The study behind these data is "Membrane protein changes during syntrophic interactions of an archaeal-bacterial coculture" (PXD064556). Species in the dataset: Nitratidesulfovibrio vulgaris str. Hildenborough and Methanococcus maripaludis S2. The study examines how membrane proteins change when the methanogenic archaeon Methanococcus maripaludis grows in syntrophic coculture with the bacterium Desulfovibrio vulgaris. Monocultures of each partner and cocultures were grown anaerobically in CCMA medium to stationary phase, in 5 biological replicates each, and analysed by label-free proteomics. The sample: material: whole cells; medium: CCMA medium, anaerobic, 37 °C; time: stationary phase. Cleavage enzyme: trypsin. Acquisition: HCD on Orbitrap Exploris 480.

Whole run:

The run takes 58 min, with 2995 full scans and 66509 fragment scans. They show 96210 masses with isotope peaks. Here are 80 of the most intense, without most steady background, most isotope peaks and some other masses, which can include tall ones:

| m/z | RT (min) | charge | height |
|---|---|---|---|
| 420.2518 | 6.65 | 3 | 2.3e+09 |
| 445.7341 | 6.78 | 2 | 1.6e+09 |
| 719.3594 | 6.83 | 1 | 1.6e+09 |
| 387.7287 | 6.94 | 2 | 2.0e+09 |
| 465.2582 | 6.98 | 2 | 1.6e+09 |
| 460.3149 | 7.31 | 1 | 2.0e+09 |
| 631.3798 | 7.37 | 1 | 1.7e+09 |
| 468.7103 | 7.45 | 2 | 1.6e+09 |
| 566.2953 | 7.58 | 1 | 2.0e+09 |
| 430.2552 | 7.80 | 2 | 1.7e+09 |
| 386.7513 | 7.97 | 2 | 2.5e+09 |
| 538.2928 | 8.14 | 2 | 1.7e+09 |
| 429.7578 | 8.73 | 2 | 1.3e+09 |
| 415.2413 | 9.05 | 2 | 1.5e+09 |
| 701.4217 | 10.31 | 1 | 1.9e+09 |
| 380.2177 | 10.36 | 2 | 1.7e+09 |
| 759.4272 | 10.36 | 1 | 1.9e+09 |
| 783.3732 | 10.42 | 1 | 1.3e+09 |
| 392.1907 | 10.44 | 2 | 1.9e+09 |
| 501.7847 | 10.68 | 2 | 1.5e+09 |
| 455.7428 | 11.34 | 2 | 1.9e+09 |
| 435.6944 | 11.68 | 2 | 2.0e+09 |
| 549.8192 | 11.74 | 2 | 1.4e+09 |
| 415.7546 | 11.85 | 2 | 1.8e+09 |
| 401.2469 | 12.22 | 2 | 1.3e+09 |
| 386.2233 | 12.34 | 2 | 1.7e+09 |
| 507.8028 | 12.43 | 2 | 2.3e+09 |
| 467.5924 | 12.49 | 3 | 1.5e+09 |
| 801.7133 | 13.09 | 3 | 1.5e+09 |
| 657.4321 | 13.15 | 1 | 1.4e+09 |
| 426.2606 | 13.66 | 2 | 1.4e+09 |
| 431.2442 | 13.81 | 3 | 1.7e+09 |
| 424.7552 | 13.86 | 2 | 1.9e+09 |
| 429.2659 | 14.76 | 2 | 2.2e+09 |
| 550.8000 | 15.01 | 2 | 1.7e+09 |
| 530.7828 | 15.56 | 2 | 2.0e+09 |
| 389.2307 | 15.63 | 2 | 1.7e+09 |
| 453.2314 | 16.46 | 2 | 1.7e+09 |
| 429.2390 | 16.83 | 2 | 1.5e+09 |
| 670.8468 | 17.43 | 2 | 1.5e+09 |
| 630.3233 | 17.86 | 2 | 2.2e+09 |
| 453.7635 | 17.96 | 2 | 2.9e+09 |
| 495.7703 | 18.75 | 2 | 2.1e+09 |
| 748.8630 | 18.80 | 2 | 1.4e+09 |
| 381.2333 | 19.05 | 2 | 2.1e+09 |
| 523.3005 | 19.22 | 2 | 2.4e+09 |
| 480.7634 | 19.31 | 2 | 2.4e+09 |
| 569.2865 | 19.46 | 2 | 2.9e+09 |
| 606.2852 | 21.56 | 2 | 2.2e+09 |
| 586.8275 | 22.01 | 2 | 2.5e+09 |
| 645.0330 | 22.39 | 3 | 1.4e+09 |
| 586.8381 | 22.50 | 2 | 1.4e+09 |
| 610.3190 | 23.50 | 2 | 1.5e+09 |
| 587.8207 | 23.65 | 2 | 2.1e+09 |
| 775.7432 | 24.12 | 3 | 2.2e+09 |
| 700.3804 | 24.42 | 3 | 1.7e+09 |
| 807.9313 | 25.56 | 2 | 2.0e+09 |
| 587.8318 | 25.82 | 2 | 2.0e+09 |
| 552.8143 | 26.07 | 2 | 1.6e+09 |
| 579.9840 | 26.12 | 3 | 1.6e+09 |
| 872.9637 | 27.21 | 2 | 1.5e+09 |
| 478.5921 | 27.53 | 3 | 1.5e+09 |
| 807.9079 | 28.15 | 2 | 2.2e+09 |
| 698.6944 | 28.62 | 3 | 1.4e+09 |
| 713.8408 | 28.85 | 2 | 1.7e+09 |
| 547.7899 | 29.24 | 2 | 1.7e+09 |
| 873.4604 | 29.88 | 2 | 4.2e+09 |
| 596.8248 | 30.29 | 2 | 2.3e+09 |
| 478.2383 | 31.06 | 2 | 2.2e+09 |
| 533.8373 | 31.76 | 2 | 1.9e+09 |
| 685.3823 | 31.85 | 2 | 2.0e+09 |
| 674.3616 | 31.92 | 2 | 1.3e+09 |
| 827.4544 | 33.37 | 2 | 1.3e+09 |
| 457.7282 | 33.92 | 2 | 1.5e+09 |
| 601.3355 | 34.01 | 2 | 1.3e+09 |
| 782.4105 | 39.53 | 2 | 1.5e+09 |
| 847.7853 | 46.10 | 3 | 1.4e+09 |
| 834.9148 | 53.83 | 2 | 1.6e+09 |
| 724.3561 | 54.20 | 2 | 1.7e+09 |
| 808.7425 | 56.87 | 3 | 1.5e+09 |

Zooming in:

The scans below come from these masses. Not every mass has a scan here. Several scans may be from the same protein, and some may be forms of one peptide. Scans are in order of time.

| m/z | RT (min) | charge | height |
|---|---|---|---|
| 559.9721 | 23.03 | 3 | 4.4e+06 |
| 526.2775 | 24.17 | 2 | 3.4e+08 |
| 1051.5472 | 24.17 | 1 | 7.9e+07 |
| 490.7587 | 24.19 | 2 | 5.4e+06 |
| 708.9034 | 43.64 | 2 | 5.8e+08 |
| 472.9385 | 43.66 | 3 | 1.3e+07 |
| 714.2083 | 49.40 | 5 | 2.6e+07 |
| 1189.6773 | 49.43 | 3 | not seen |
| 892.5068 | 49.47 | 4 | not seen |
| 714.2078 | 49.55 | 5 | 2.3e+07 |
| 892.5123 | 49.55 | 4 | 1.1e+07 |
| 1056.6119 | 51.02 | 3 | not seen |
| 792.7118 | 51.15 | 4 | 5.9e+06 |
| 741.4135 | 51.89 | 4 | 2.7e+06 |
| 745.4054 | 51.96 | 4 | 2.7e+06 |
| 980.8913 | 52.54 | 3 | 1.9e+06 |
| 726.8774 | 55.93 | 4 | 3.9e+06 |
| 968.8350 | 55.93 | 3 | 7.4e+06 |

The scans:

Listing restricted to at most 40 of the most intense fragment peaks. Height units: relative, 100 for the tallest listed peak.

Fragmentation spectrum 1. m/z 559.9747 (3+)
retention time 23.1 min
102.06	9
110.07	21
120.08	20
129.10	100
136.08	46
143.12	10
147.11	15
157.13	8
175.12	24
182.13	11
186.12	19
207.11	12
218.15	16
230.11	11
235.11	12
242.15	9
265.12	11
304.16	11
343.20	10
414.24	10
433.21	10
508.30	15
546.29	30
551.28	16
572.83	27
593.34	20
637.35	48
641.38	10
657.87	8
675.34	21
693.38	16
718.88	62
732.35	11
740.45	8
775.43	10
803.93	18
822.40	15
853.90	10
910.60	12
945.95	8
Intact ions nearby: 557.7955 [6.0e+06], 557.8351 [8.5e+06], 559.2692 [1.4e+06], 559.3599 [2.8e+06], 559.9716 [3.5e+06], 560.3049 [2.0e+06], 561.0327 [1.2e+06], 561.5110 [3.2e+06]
Best candidate: AGLYEEITRVKGEGR
Assignment confidence: very strong
Identified fragments: 718.88 = y12++; 637.35 = y11++; 136.08 = imm. Y; 572.83 = y10++; 175.12 = y1; 803.93 = y14++; 414.24 = internal VKGE; 775.43 = y13++; 242.15 = b3; 102.06 = imm. E
Likely interfering peptide: GKYAIENHFDKNFELEER, charge 4, m/z 560.53; its peaks: 186.12 = b2; 304.16 = y2; 433.21 = y3; 546.29 = y4; 675.34 = y5; 822.40 = y6

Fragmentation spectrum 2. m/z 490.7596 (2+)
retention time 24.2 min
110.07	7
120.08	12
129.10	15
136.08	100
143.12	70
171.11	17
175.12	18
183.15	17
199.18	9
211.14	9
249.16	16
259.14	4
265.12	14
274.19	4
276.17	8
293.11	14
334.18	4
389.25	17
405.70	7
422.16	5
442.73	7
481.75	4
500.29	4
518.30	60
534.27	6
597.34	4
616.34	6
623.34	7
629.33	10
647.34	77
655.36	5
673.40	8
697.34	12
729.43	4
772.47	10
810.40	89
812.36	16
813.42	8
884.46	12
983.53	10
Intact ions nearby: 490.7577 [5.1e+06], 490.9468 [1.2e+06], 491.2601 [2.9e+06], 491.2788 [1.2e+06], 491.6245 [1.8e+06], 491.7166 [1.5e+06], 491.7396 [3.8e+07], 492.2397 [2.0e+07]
Best candidate: GLYEEITR
Assignment confidence: very strong
Identified fragments: 136.08 = imm. Y; 810.40 = y6; 647.34 = y5; 143.12 = a2; 518.30 = y4; 175.12 = y1; 389.25 = y3; 171.11 = b2; 265.12 = internal YE-CO; 293.11 = internal YE; 629.33 = y5-H2O; 276.17 = y2; 405.70 = y6++; 422.16 = internal YEE; 500.29 = y4-H2O; 481.75 = precursor-H2O++; 259.14 = y2-NH3; 334.18 = b3

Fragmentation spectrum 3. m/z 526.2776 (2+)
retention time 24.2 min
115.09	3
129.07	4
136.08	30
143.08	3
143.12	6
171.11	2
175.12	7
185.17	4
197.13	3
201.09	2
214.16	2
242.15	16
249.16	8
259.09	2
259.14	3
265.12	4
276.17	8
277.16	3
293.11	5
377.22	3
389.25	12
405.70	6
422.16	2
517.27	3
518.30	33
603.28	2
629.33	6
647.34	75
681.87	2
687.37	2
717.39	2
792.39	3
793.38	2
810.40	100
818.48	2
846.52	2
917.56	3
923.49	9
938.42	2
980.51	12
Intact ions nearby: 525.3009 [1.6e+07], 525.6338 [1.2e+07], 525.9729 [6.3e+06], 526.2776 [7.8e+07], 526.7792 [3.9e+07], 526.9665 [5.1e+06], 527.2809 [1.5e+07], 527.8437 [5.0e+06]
Relative to scan 2, this peptide measures about 71.04 Da heavier. The two peak together, so the shorter may have broken off the longer in the ion source. The peaks in common include that scan's y1, y2, y3, y4, y5, y6 and y6++. Shifted by that mass: that scan's b2 to 242.15 (b3 here).
Best candidate: AGLYEEITR
Assignment confidence: very strong
Identified fragments: 810.40 = y6; 647.34 = y5; 518.30 = y4; 136.08 = imm. Y; 242.15 = b3; 389.25 = y3; 980.51 = y8; 923.49 = y7; 249.16 = internal LY-CO; 276.17 = y2; 175.12 = y1; 143.12 = internal GL-CO; 629.33 = y5-H2O; 405.70 = y6++; 293.11 = internal YE; 265.12 = internal YE-CO; 129.07 = b2; 517.27 = precursor-H2O++; 259.14 = y2-NH3; 277.16 = internal LY; 792.39 = y6-H2O; 422.16 = internal YEE; 214.16 = a3; 171.11 = internal GL; 793.38 = y6-NH3; 259.09 = internal EE

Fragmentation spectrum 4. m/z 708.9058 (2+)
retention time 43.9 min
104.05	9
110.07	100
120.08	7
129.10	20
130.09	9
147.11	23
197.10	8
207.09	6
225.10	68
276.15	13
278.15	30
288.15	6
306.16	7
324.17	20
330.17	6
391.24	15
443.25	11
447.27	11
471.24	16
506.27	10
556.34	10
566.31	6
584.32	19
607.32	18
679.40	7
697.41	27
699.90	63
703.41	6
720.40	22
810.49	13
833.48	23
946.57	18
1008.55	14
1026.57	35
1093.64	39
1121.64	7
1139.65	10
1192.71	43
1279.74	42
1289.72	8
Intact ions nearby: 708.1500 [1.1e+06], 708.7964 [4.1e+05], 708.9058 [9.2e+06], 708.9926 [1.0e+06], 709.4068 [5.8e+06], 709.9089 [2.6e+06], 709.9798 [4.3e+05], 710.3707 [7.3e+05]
Best candidate: HSVFLLLTDIMK
Assignment confidence: very strong
Identified fragments: 110.07 = imm. H; 225.10 = b2; 699.90 = precursor-H2O++; 1192.71 = y10; 1279.74 = y11; 1093.64 = y9; 1026.57 = b9; 278.15 = y2; 697.41 = b6; 833.48 = y7; 147.11 = y1; 720.40 = y6; 324.17 = b3; 129.10 = y1-H2O; 584.32 = b5; 946.57 = y8; 607.32 = y5; 471.24 = b4; 391.24 = y3; 1008.55 = b9-H2O; 810.49 = b7; 447.27 = b8-H2O++; 443.25 = internal LLTD; 1139.65 = b10; 506.27 = y4; 130.09 = y1-NH3; 104.05 = imm. M; 197.10 = a2; 306.16 = b3-H2O; 1121.64 = b10-H2O; 679.40 = b6-H2O; 120.08 = imm. F; 566.31 = b5-H2O; 207.09 = b2-H2O; 330.17 = internal LTD

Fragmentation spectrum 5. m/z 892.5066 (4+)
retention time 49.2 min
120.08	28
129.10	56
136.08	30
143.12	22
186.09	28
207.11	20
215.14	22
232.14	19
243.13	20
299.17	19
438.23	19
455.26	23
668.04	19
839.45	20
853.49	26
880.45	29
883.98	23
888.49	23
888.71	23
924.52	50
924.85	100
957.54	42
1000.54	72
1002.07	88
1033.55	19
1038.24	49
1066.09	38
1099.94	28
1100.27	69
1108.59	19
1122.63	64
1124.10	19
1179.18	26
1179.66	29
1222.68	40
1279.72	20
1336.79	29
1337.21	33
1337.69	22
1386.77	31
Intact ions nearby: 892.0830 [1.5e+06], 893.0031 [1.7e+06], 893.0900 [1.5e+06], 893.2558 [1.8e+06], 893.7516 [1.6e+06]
Best candidate: VGIGQLEVVDLSILEPVKAGLYEEITRVKGEGR
Assignment confidence: strong
Identified fragments: 924.85 = y25+++ isotope; 1000.54 = y27+++; 1100.27 = y30+++ isotope; 1122.63 = y20++; 129.10 = a2; 924.52 = y25+++; 1038.24 = y28+++; 957.54 = y26+++; 1222.68 = y22++; 1066.09 = y19++; 136.08 = imm. Y; 186.09 = internal GQ; 1099.94 = y30+++; 1179.18 = y21++; 853.49 = y31++++; 455.26 = b5; 215.14 = internal IT; 839.45 = y15++; 243.13 = internal LE; 668.04 = y18+++; 438.23 = b5-NH3; 232.14 = y2; 299.17 = internal IGQ

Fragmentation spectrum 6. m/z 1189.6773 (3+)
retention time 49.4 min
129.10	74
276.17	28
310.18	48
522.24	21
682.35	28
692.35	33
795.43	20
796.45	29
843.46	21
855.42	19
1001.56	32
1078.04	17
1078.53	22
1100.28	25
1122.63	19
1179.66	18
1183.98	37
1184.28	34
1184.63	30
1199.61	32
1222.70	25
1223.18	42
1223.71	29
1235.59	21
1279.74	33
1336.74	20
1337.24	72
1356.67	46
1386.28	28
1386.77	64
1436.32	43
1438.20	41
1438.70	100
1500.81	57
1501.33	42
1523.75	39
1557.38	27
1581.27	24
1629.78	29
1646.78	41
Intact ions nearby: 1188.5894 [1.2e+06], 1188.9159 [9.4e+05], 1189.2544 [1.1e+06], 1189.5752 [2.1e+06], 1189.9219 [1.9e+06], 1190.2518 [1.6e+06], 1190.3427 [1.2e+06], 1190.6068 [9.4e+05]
Best candidate: VGIGQLEVVDLSILEPVKAGLYEEITRVKGEGR
Assignment confidence: weak
Identified fragments: 129.10 = a2; 1386.77 = y25++ isotope; 1183.98 = precursor-NH3+++; 1001.56 = y18++; 796.45 = b8; 1386.28 = y25++; 1222.70 = y22++; 795.43 = y14-NH3++; 1336.74 = y24++; 1122.63 = y20++
Likely interfering peptide: FKMDGIYGSVQADSEEWERSGWLVIGSLDYK, charge 3, m/z 1189.24; its peaks: 276.17 = b2; 310.18 = y2; 522.24 = b4; 682.35 = y6; 692.35 = b6; 855.42 = b7

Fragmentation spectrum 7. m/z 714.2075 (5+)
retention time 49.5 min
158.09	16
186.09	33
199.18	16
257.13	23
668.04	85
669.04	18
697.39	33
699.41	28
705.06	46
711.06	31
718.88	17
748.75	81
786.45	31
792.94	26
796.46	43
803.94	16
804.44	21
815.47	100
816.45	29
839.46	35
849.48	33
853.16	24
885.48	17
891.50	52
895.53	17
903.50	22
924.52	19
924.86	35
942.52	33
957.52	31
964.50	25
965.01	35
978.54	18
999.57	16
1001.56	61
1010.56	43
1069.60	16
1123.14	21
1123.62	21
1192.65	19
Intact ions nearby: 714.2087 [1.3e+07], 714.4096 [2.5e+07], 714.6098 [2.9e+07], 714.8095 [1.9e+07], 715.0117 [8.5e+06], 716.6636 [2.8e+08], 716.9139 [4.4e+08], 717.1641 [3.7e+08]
The same neutral mass as scan 5, in a different charge state and at about the same time. Shared peaks include scan 5's y15++, y18+++ and y25+++.
Best candidate: VGIGQLEVVDLSILEPVKAGLYEEITRVKGEGR
Assignment confidence: strong
Identified fragments: 815.47 = y22+++; 668.04 = y18+++; 748.75 = y20+++; 1001.56 = y18++; 891.50 = y24+++; 1010.56 = b10; 796.46 = b8; 924.86 = y25+++ isotope; 839.46 = y15++; 186.09 = internal GQ; 697.39 = b7; 711.06 = y19+++; 786.45 = y21+++; 853.16 = y23+++; 903.50 = y16++; 804.44 = y14++ isotope; 924.52 = y25+++; 1192.65 = b12-H2O; 885.48 = y8-NH3; 895.53 = b9; 718.88 = y12++; 803.94 = y14++; 158.09 = y1-NH3; 1069.60 = b30+++

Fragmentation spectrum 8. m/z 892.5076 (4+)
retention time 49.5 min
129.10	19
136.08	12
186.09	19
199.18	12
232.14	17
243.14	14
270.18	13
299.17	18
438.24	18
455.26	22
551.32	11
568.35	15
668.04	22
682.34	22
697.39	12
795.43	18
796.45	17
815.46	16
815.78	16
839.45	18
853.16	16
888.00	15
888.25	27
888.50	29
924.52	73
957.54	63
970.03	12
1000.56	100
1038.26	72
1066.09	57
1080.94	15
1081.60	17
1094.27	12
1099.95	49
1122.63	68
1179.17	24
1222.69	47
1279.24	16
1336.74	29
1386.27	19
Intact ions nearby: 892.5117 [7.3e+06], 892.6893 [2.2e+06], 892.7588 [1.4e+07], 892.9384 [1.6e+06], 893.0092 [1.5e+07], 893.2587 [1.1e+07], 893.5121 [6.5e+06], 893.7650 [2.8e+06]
Same neutral mass as scan 7, at another charge and at about the same time. Recurring here: scan 7's b7, b8, y15++, y18+++, y22+++, y23+++ and y25+++.
Best candidate: VGIGQLEVVDLSILEPVKAGLYEEITRVKGEGR
Assignment confidence: strong
Identified fragments: 1000.56 = y27+++; 924.52 = y25+++; 1038.26 = y28+++; 1122.63 = y20++; 957.54 = y26+++; 1066.09 = y19++; 1099.95 = y30+++; 1222.69 = y22++; 1336.74 = y24++; 888.50 = precursor-NH3++++ isotope; 888.25 = precursor-NH3++++; 1179.17 = y21++; 668.04 = y18+++; 455.26 = b5; 1386.27 = y25++; 129.10 = a2; 186.09 = internal GQ; 299.17 = internal IGQ; 795.43 = y14-NH3++; 839.45 = y15++; 438.24 = b5-NH3; 232.14 = y2; 796.45 = b8; 1279.24 = y23++; 853.16 = y23+++; 815.46 = y22+++; 568.35 = b6; 888.00 = precursor-H2O++++; 1080.94 = y29+++; 243.14 = internal LE; 270.18 = b3; 136.08 = imm. Y; 697.39 = b7; 551.32 = b6-NH3

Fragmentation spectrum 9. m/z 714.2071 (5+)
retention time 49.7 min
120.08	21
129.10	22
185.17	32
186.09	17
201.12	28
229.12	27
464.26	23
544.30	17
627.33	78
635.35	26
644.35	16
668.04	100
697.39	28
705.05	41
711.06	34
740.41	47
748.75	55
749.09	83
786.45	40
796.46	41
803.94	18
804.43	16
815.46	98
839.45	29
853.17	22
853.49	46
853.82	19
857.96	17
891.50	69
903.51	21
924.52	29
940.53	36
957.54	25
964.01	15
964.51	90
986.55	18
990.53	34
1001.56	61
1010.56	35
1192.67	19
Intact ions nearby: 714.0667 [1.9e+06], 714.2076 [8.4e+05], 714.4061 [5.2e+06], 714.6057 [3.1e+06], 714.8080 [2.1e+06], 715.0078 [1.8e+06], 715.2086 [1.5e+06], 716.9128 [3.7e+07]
The same neutral mass as scan 5, in a different charge state. Shared peaks include scan 5's y15++, y18+++, y25+++ and y26+++.
Best candidate: VGIGQLEVVDLSILEPVKAGLYEEITRVKGEGR
Assignment confidence: strong
Identified fragments: 668.04 = y18+++; 815.46 = y22+++; 749.09 = y20+++ isotope; 891.50 = y24+++; 1001.56 = y18++; 748.75 = y20+++; 796.46 = b8; 786.45 = y21+++; 1010.56 = b10; 711.06 = y19+++; 839.45 = y15++; 924.52 = y25+++; 697.39 = b7; 201.12 = internal LS; 229.12 = internal EV; 957.54 = y26+++; 129.10 = a2; 903.51 = y16++; 1192.67 = b12-H2O; 803.94 = y14++; 186.09 = internal GQ

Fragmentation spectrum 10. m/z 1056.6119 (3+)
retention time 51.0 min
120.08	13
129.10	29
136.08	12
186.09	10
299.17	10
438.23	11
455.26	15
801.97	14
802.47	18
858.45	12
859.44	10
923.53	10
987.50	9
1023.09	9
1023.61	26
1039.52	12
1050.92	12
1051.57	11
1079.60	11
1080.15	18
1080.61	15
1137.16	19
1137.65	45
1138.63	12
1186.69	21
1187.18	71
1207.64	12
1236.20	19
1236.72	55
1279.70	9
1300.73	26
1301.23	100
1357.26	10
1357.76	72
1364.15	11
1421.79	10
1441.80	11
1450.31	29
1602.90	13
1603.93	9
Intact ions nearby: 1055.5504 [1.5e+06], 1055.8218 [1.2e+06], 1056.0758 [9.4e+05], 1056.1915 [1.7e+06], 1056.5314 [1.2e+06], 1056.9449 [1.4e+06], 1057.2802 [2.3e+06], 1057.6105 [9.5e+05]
Relative to scan 8, this peptide measures about 399.19 Da lighter. Shared peaks include scan 8's b5. Moved by the same mass, divided by the ion's charge: scan 8's y22++ to 1023.09 (y18++ here), y24++ to 1137.16 (y20++ here), y25++ to 1186.69 (y21++ here).
Best candidate: VGIGQLEVVDLSILEPVKAGLYEEITRVK
Assignment confidence: strong
Identified fragments: 1137.65 = y20++ isotope; 129.10 = a2; 1300.73 = y23++; 1186.69 = y21++; 1137.16 = y20++; 1236.20 = y22++; 802.47 = y14++ isotope; 455.26 = b5; 801.97 = y14++; 1602.90 = y14; 136.08 = imm. Y; 1050.92 = precursor-NH3+++; 1138.63 = b22-H2O++; 438.23 = b5-NH3; 1357.26 = y24++; 299.17 = internal IGQ; 1023.09 = y18++

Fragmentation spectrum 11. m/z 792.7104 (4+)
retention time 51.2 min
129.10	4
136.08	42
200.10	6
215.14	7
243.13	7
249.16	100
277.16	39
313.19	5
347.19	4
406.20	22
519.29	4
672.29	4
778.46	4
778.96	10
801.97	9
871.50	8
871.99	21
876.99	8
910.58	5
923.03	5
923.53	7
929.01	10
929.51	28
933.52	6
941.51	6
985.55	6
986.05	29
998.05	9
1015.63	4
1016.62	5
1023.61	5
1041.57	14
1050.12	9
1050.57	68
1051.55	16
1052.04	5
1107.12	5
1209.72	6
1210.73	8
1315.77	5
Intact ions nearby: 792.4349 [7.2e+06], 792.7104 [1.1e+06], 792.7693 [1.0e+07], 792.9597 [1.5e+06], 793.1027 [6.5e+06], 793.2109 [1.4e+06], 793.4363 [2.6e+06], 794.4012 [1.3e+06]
Best candidate: VGIGQLEVVDLSILEPVKAGLYEEITRVK
Assignment confidence: weak
Identified fragments: 249.16 = y6+++; 136.08 = imm. Y; 406.20 = internal LYE; 801.97 = y14++; 923.53 = y16++ isotope; 923.03 = y16++; 129.10 = a2; 519.29 = y8++; 778.46 = b8-H2O

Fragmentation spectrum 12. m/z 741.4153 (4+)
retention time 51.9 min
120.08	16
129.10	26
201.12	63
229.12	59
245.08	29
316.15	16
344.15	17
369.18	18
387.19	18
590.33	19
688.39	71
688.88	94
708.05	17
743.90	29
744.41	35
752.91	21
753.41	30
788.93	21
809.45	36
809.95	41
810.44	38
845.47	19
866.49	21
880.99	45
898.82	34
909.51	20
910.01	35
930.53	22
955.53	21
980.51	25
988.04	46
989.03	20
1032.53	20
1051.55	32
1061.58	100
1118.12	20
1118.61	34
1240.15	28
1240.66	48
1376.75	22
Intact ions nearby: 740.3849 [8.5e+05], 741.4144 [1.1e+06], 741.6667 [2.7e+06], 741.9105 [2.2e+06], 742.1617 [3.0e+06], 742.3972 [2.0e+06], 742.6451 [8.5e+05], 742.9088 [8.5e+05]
Best candidate: VGIGQLEVVDLSILEPVKAGLYEEITR, carrying a sodium ion in place of a proton (+21.982 Da) at an undetermined site
Assignment confidence: weak
Identified fragments: 688.88 = y12++ isotope; 688.39 = y12++; 809.95 = y14++ isotope; 809.45 = y14++; 744.41 = y13-H2O++ isotope; 910.01 = y16++ isotope; 1051.55 = y9; 753.41 = y13++ isotope; 743.90 = y13-H2O++; 129.10 = a2; 980.51 = y8; 752.91 = y13++; 909.51 = y16++; 1032.53 = b10; 590.33 = y10++; 316.15 = internal DLS

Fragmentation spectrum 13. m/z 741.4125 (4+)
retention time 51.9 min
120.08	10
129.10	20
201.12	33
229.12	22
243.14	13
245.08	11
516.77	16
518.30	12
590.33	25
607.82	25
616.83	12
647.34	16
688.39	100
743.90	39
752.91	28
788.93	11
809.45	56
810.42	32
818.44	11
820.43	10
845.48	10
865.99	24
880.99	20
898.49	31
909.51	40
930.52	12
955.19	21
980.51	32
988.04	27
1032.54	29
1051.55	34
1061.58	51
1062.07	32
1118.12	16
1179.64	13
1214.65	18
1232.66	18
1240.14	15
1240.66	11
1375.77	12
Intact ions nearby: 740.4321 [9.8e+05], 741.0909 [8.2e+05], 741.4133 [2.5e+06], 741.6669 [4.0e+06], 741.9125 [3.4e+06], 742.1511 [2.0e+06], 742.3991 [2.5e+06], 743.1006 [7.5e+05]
Against scan 3, the neutral mass is about 1911.08 Da heavier. Shared peaks include that scan's y4, y5 and y8.
Best candidate: VGIGQLEVVDLSILEPVKAGLYEEITR and a sodium ion in place of a proton (+21.982 Da), position not fixed by the fragments
Assignment confidence: strong
Identified fragments: 688.39 = y12++; 809.45 = y14++; 909.51 = y16++; 743.90 = y13-H2O++; 1051.55 = y9; 201.12 = internal LS; 980.51 = y8; 898.49 = y24+++; 1032.54 = b10; 752.91 = y13++; 590.33 = y10++; 865.99 = y15++; 229.12 = internal DL; 955.19 = y26+++; 129.10 = a2; 1232.66 = b12; 1214.65 = b12-H2O; 647.34 = y5; 1179.64 = y10; 243.14 = internal LE; 518.30 = y4; 1375.77 = y12; 818.44 = b8

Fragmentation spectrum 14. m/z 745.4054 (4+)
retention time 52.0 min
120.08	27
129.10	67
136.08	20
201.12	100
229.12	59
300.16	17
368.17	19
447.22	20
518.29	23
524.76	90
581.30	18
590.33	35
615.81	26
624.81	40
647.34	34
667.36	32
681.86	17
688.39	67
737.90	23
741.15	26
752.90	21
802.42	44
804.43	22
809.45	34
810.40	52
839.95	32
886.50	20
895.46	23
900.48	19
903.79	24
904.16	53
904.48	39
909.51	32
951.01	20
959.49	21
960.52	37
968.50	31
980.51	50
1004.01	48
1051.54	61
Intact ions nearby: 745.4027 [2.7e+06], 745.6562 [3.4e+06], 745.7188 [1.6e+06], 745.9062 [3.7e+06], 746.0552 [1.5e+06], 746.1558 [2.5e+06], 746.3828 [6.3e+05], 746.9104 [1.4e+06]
Against scan 13, this peptide measures about 15.97 Da heavier. Recurring here: that scan's y5, y8, y9, y10++, y12++, y13++, y14++ and y16++. Moved by the same mass, divided by the ion's charge: scan 13's y26+++ to 960.52.
Best candidate: VGIGQLEVVDLSILEPVKAGLYEEITR plus a calcium ion in place of two protons (+37.947 Da), site not determined
Assignment confidence: strong
Identified fragments: 201.12 = internal LS; 688.39 = y12++; 129.10 = a2; 1051.54 = y9; 229.12 = internal DL; 810.40 = y6; 980.51 = y8; 960.52 = y26+++; 590.33 = y10++; 809.45 = y14++; 647.34 = y5; 909.51 = y16++; 741.15 = precursor-NH3++++; 518.29 = y4; 804.43 = y21+++; 752.90 = y13++; 136.08 = imm. Y

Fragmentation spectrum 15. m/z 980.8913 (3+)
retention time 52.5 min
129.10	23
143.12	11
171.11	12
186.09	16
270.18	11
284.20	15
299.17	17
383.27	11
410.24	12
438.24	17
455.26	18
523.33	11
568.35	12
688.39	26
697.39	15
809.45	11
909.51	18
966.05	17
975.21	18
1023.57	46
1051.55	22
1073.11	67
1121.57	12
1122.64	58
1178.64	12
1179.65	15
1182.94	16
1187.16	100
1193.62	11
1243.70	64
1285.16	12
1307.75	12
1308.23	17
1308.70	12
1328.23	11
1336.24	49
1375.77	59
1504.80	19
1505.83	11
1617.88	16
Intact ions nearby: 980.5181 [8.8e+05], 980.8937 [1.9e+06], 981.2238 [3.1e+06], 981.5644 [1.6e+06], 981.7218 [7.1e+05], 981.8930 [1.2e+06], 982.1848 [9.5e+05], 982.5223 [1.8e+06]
Against scan 13, the neutral mass is about 21.97 Da lighter. Shared peaks include that scan's y9, y10, y12, y12++, y14++ and y16++.
Best candidate: VGIGQLEVVDLSILEPVKAGLYEEITR
Assignment confidence: very strong
Identified fragments: 1187.16 = y21++; 1073.11 = y19++; 1243.70 = y22++; 1375.77 = y12; 1122.64 = y20++; 1336.24 = y24++; 1023.57 = y18++; 688.39 = y12++; 129.10 = a2; 1051.55 = y9; 1504.80 = y13; 909.51 = y16++; 975.21 = precursor-NH3+++; 455.26 = b5; 966.05 = y17++; 438.24 = b5-NH3; 299.17 = internal IGQ; 186.09 = internal GQ; 1617.88 = y14; 1179.65 = y10; 697.39 = b7; 568.35 = b6; 171.11 = internal GI; 1178.64 = y21-NH3++; 143.12 = internal GI-CO; 270.18 = b3; 809.45 = y14++

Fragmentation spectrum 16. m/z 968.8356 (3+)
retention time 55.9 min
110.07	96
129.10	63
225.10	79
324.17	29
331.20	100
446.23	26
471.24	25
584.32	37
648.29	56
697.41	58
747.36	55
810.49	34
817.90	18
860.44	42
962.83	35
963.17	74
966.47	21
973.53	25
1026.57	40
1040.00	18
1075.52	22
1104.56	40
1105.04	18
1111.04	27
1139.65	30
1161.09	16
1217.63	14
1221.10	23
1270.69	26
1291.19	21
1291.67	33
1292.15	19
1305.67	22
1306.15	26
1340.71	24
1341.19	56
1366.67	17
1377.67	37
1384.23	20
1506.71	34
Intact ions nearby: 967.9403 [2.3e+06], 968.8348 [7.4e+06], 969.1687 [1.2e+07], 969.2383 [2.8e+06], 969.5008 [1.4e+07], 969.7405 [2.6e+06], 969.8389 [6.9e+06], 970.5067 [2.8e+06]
Compared with scan 4, this peptide measures about 1487.69 Da heavier. The peaks in common include that scan's b2, b3, b4, b5, b6, b7, b9 and b10.
Best candidate: HSVFLLLTDIMKEGSEMLIVSDDPSK
Assignment confidence: very strong
Identified fragments: 331.20 = y3; 110.07 = imm. H; 225.10 = b2; 963.17 = precursor-NH3+++; 129.10 = y1-H2O; 697.41 = b6; 648.29 = y6; 747.36 = y7; 860.44 = y8; 1104.56 = y10; 1026.57 = b9; 1377.67 = y13; 584.32 = b5; 962.83 = precursor-H2O+++; 810.49 = b7; 1506.71 = y14; 1139.65 = b10; 324.17 = b3; 446.23 = y4; 1270.69 = b11; 471.24 = b4; 973.53 = y9; 1340.71 = y24++; 817.90 = y15++; 1161.09 = y21++; 1217.63 = y22++

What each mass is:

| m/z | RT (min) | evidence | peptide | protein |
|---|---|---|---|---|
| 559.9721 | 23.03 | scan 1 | AGLYEEITRVKGEGR | ppaC |
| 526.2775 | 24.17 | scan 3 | AGLYEEITR | ppaC |
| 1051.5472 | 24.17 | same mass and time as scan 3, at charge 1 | AGLYEEITR | ppaC |
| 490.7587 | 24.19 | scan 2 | GLYEEITR | ppaC |
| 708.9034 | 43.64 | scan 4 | HSVFLLLTDIMK | ppaC |
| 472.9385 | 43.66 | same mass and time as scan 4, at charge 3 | HSVFLLLTDIMK | ppaC |
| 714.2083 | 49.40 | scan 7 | VGIGQLEVVDLSILEPVKAGLYEEITRVKGEGR | ppaC |
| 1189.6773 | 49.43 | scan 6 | VGIGQLEVVDLSILEPVKAGLYEEITRVKGEGR (uncertain) | ppaC, if the peptide is right |
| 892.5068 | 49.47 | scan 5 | VGIGQLEVVDLSILEPVKAGLYEEITRVKGEGR | ppaC |
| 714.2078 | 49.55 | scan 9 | VGIGQLEVVDLSILEPVKAGLYEEITRVKGEGR | ppaC |
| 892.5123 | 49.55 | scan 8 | VGIGQLEVVDLSILEPVKAGLYEEITRVKGEGR | ppaC |
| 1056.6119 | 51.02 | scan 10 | VGIGQLEVVDLSILEPVKAGLYEEITRVK | ppaC |
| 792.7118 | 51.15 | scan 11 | VGIGQLEVVDLSILEPVKAGLYEEITRVK (uncertain) | ppaC, if the peptide is right |
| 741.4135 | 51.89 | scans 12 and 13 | VGIGQLEVVDLSILEPVKAGLYEEITR with a sodium ion in place of a proton (+21.982 Da); the site is not settled | ppaC |
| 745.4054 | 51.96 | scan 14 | VGIGQLEVVDLSILEPVKAGLYEEITR + a calcium ion in place of two protons (+37.947 Da) (site open) | ppaC |
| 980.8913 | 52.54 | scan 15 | VGIGQLEVVDLSILEPVKAGLYEEITR | ppaC |
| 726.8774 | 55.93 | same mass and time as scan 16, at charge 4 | HSVFLLLTDIMKEGSEMLIVSDDPSK | ppaC |
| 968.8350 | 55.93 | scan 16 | HSVFLLLTDIMKEGSEMLIVSDDPSK | ppaC |

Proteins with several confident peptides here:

- Scans 1, 2, 3, 4, 5, 7, 8, 9, 10, 13, 14, 15 and 16: 8 peptides of inorganic diphosphatase (ppaC, Q72BJ9, Nitratidesulfovibrio vulgaris). These scans cover residues 212-270 of its 306 residues. Scans 6, 11 and 12 may belong here too.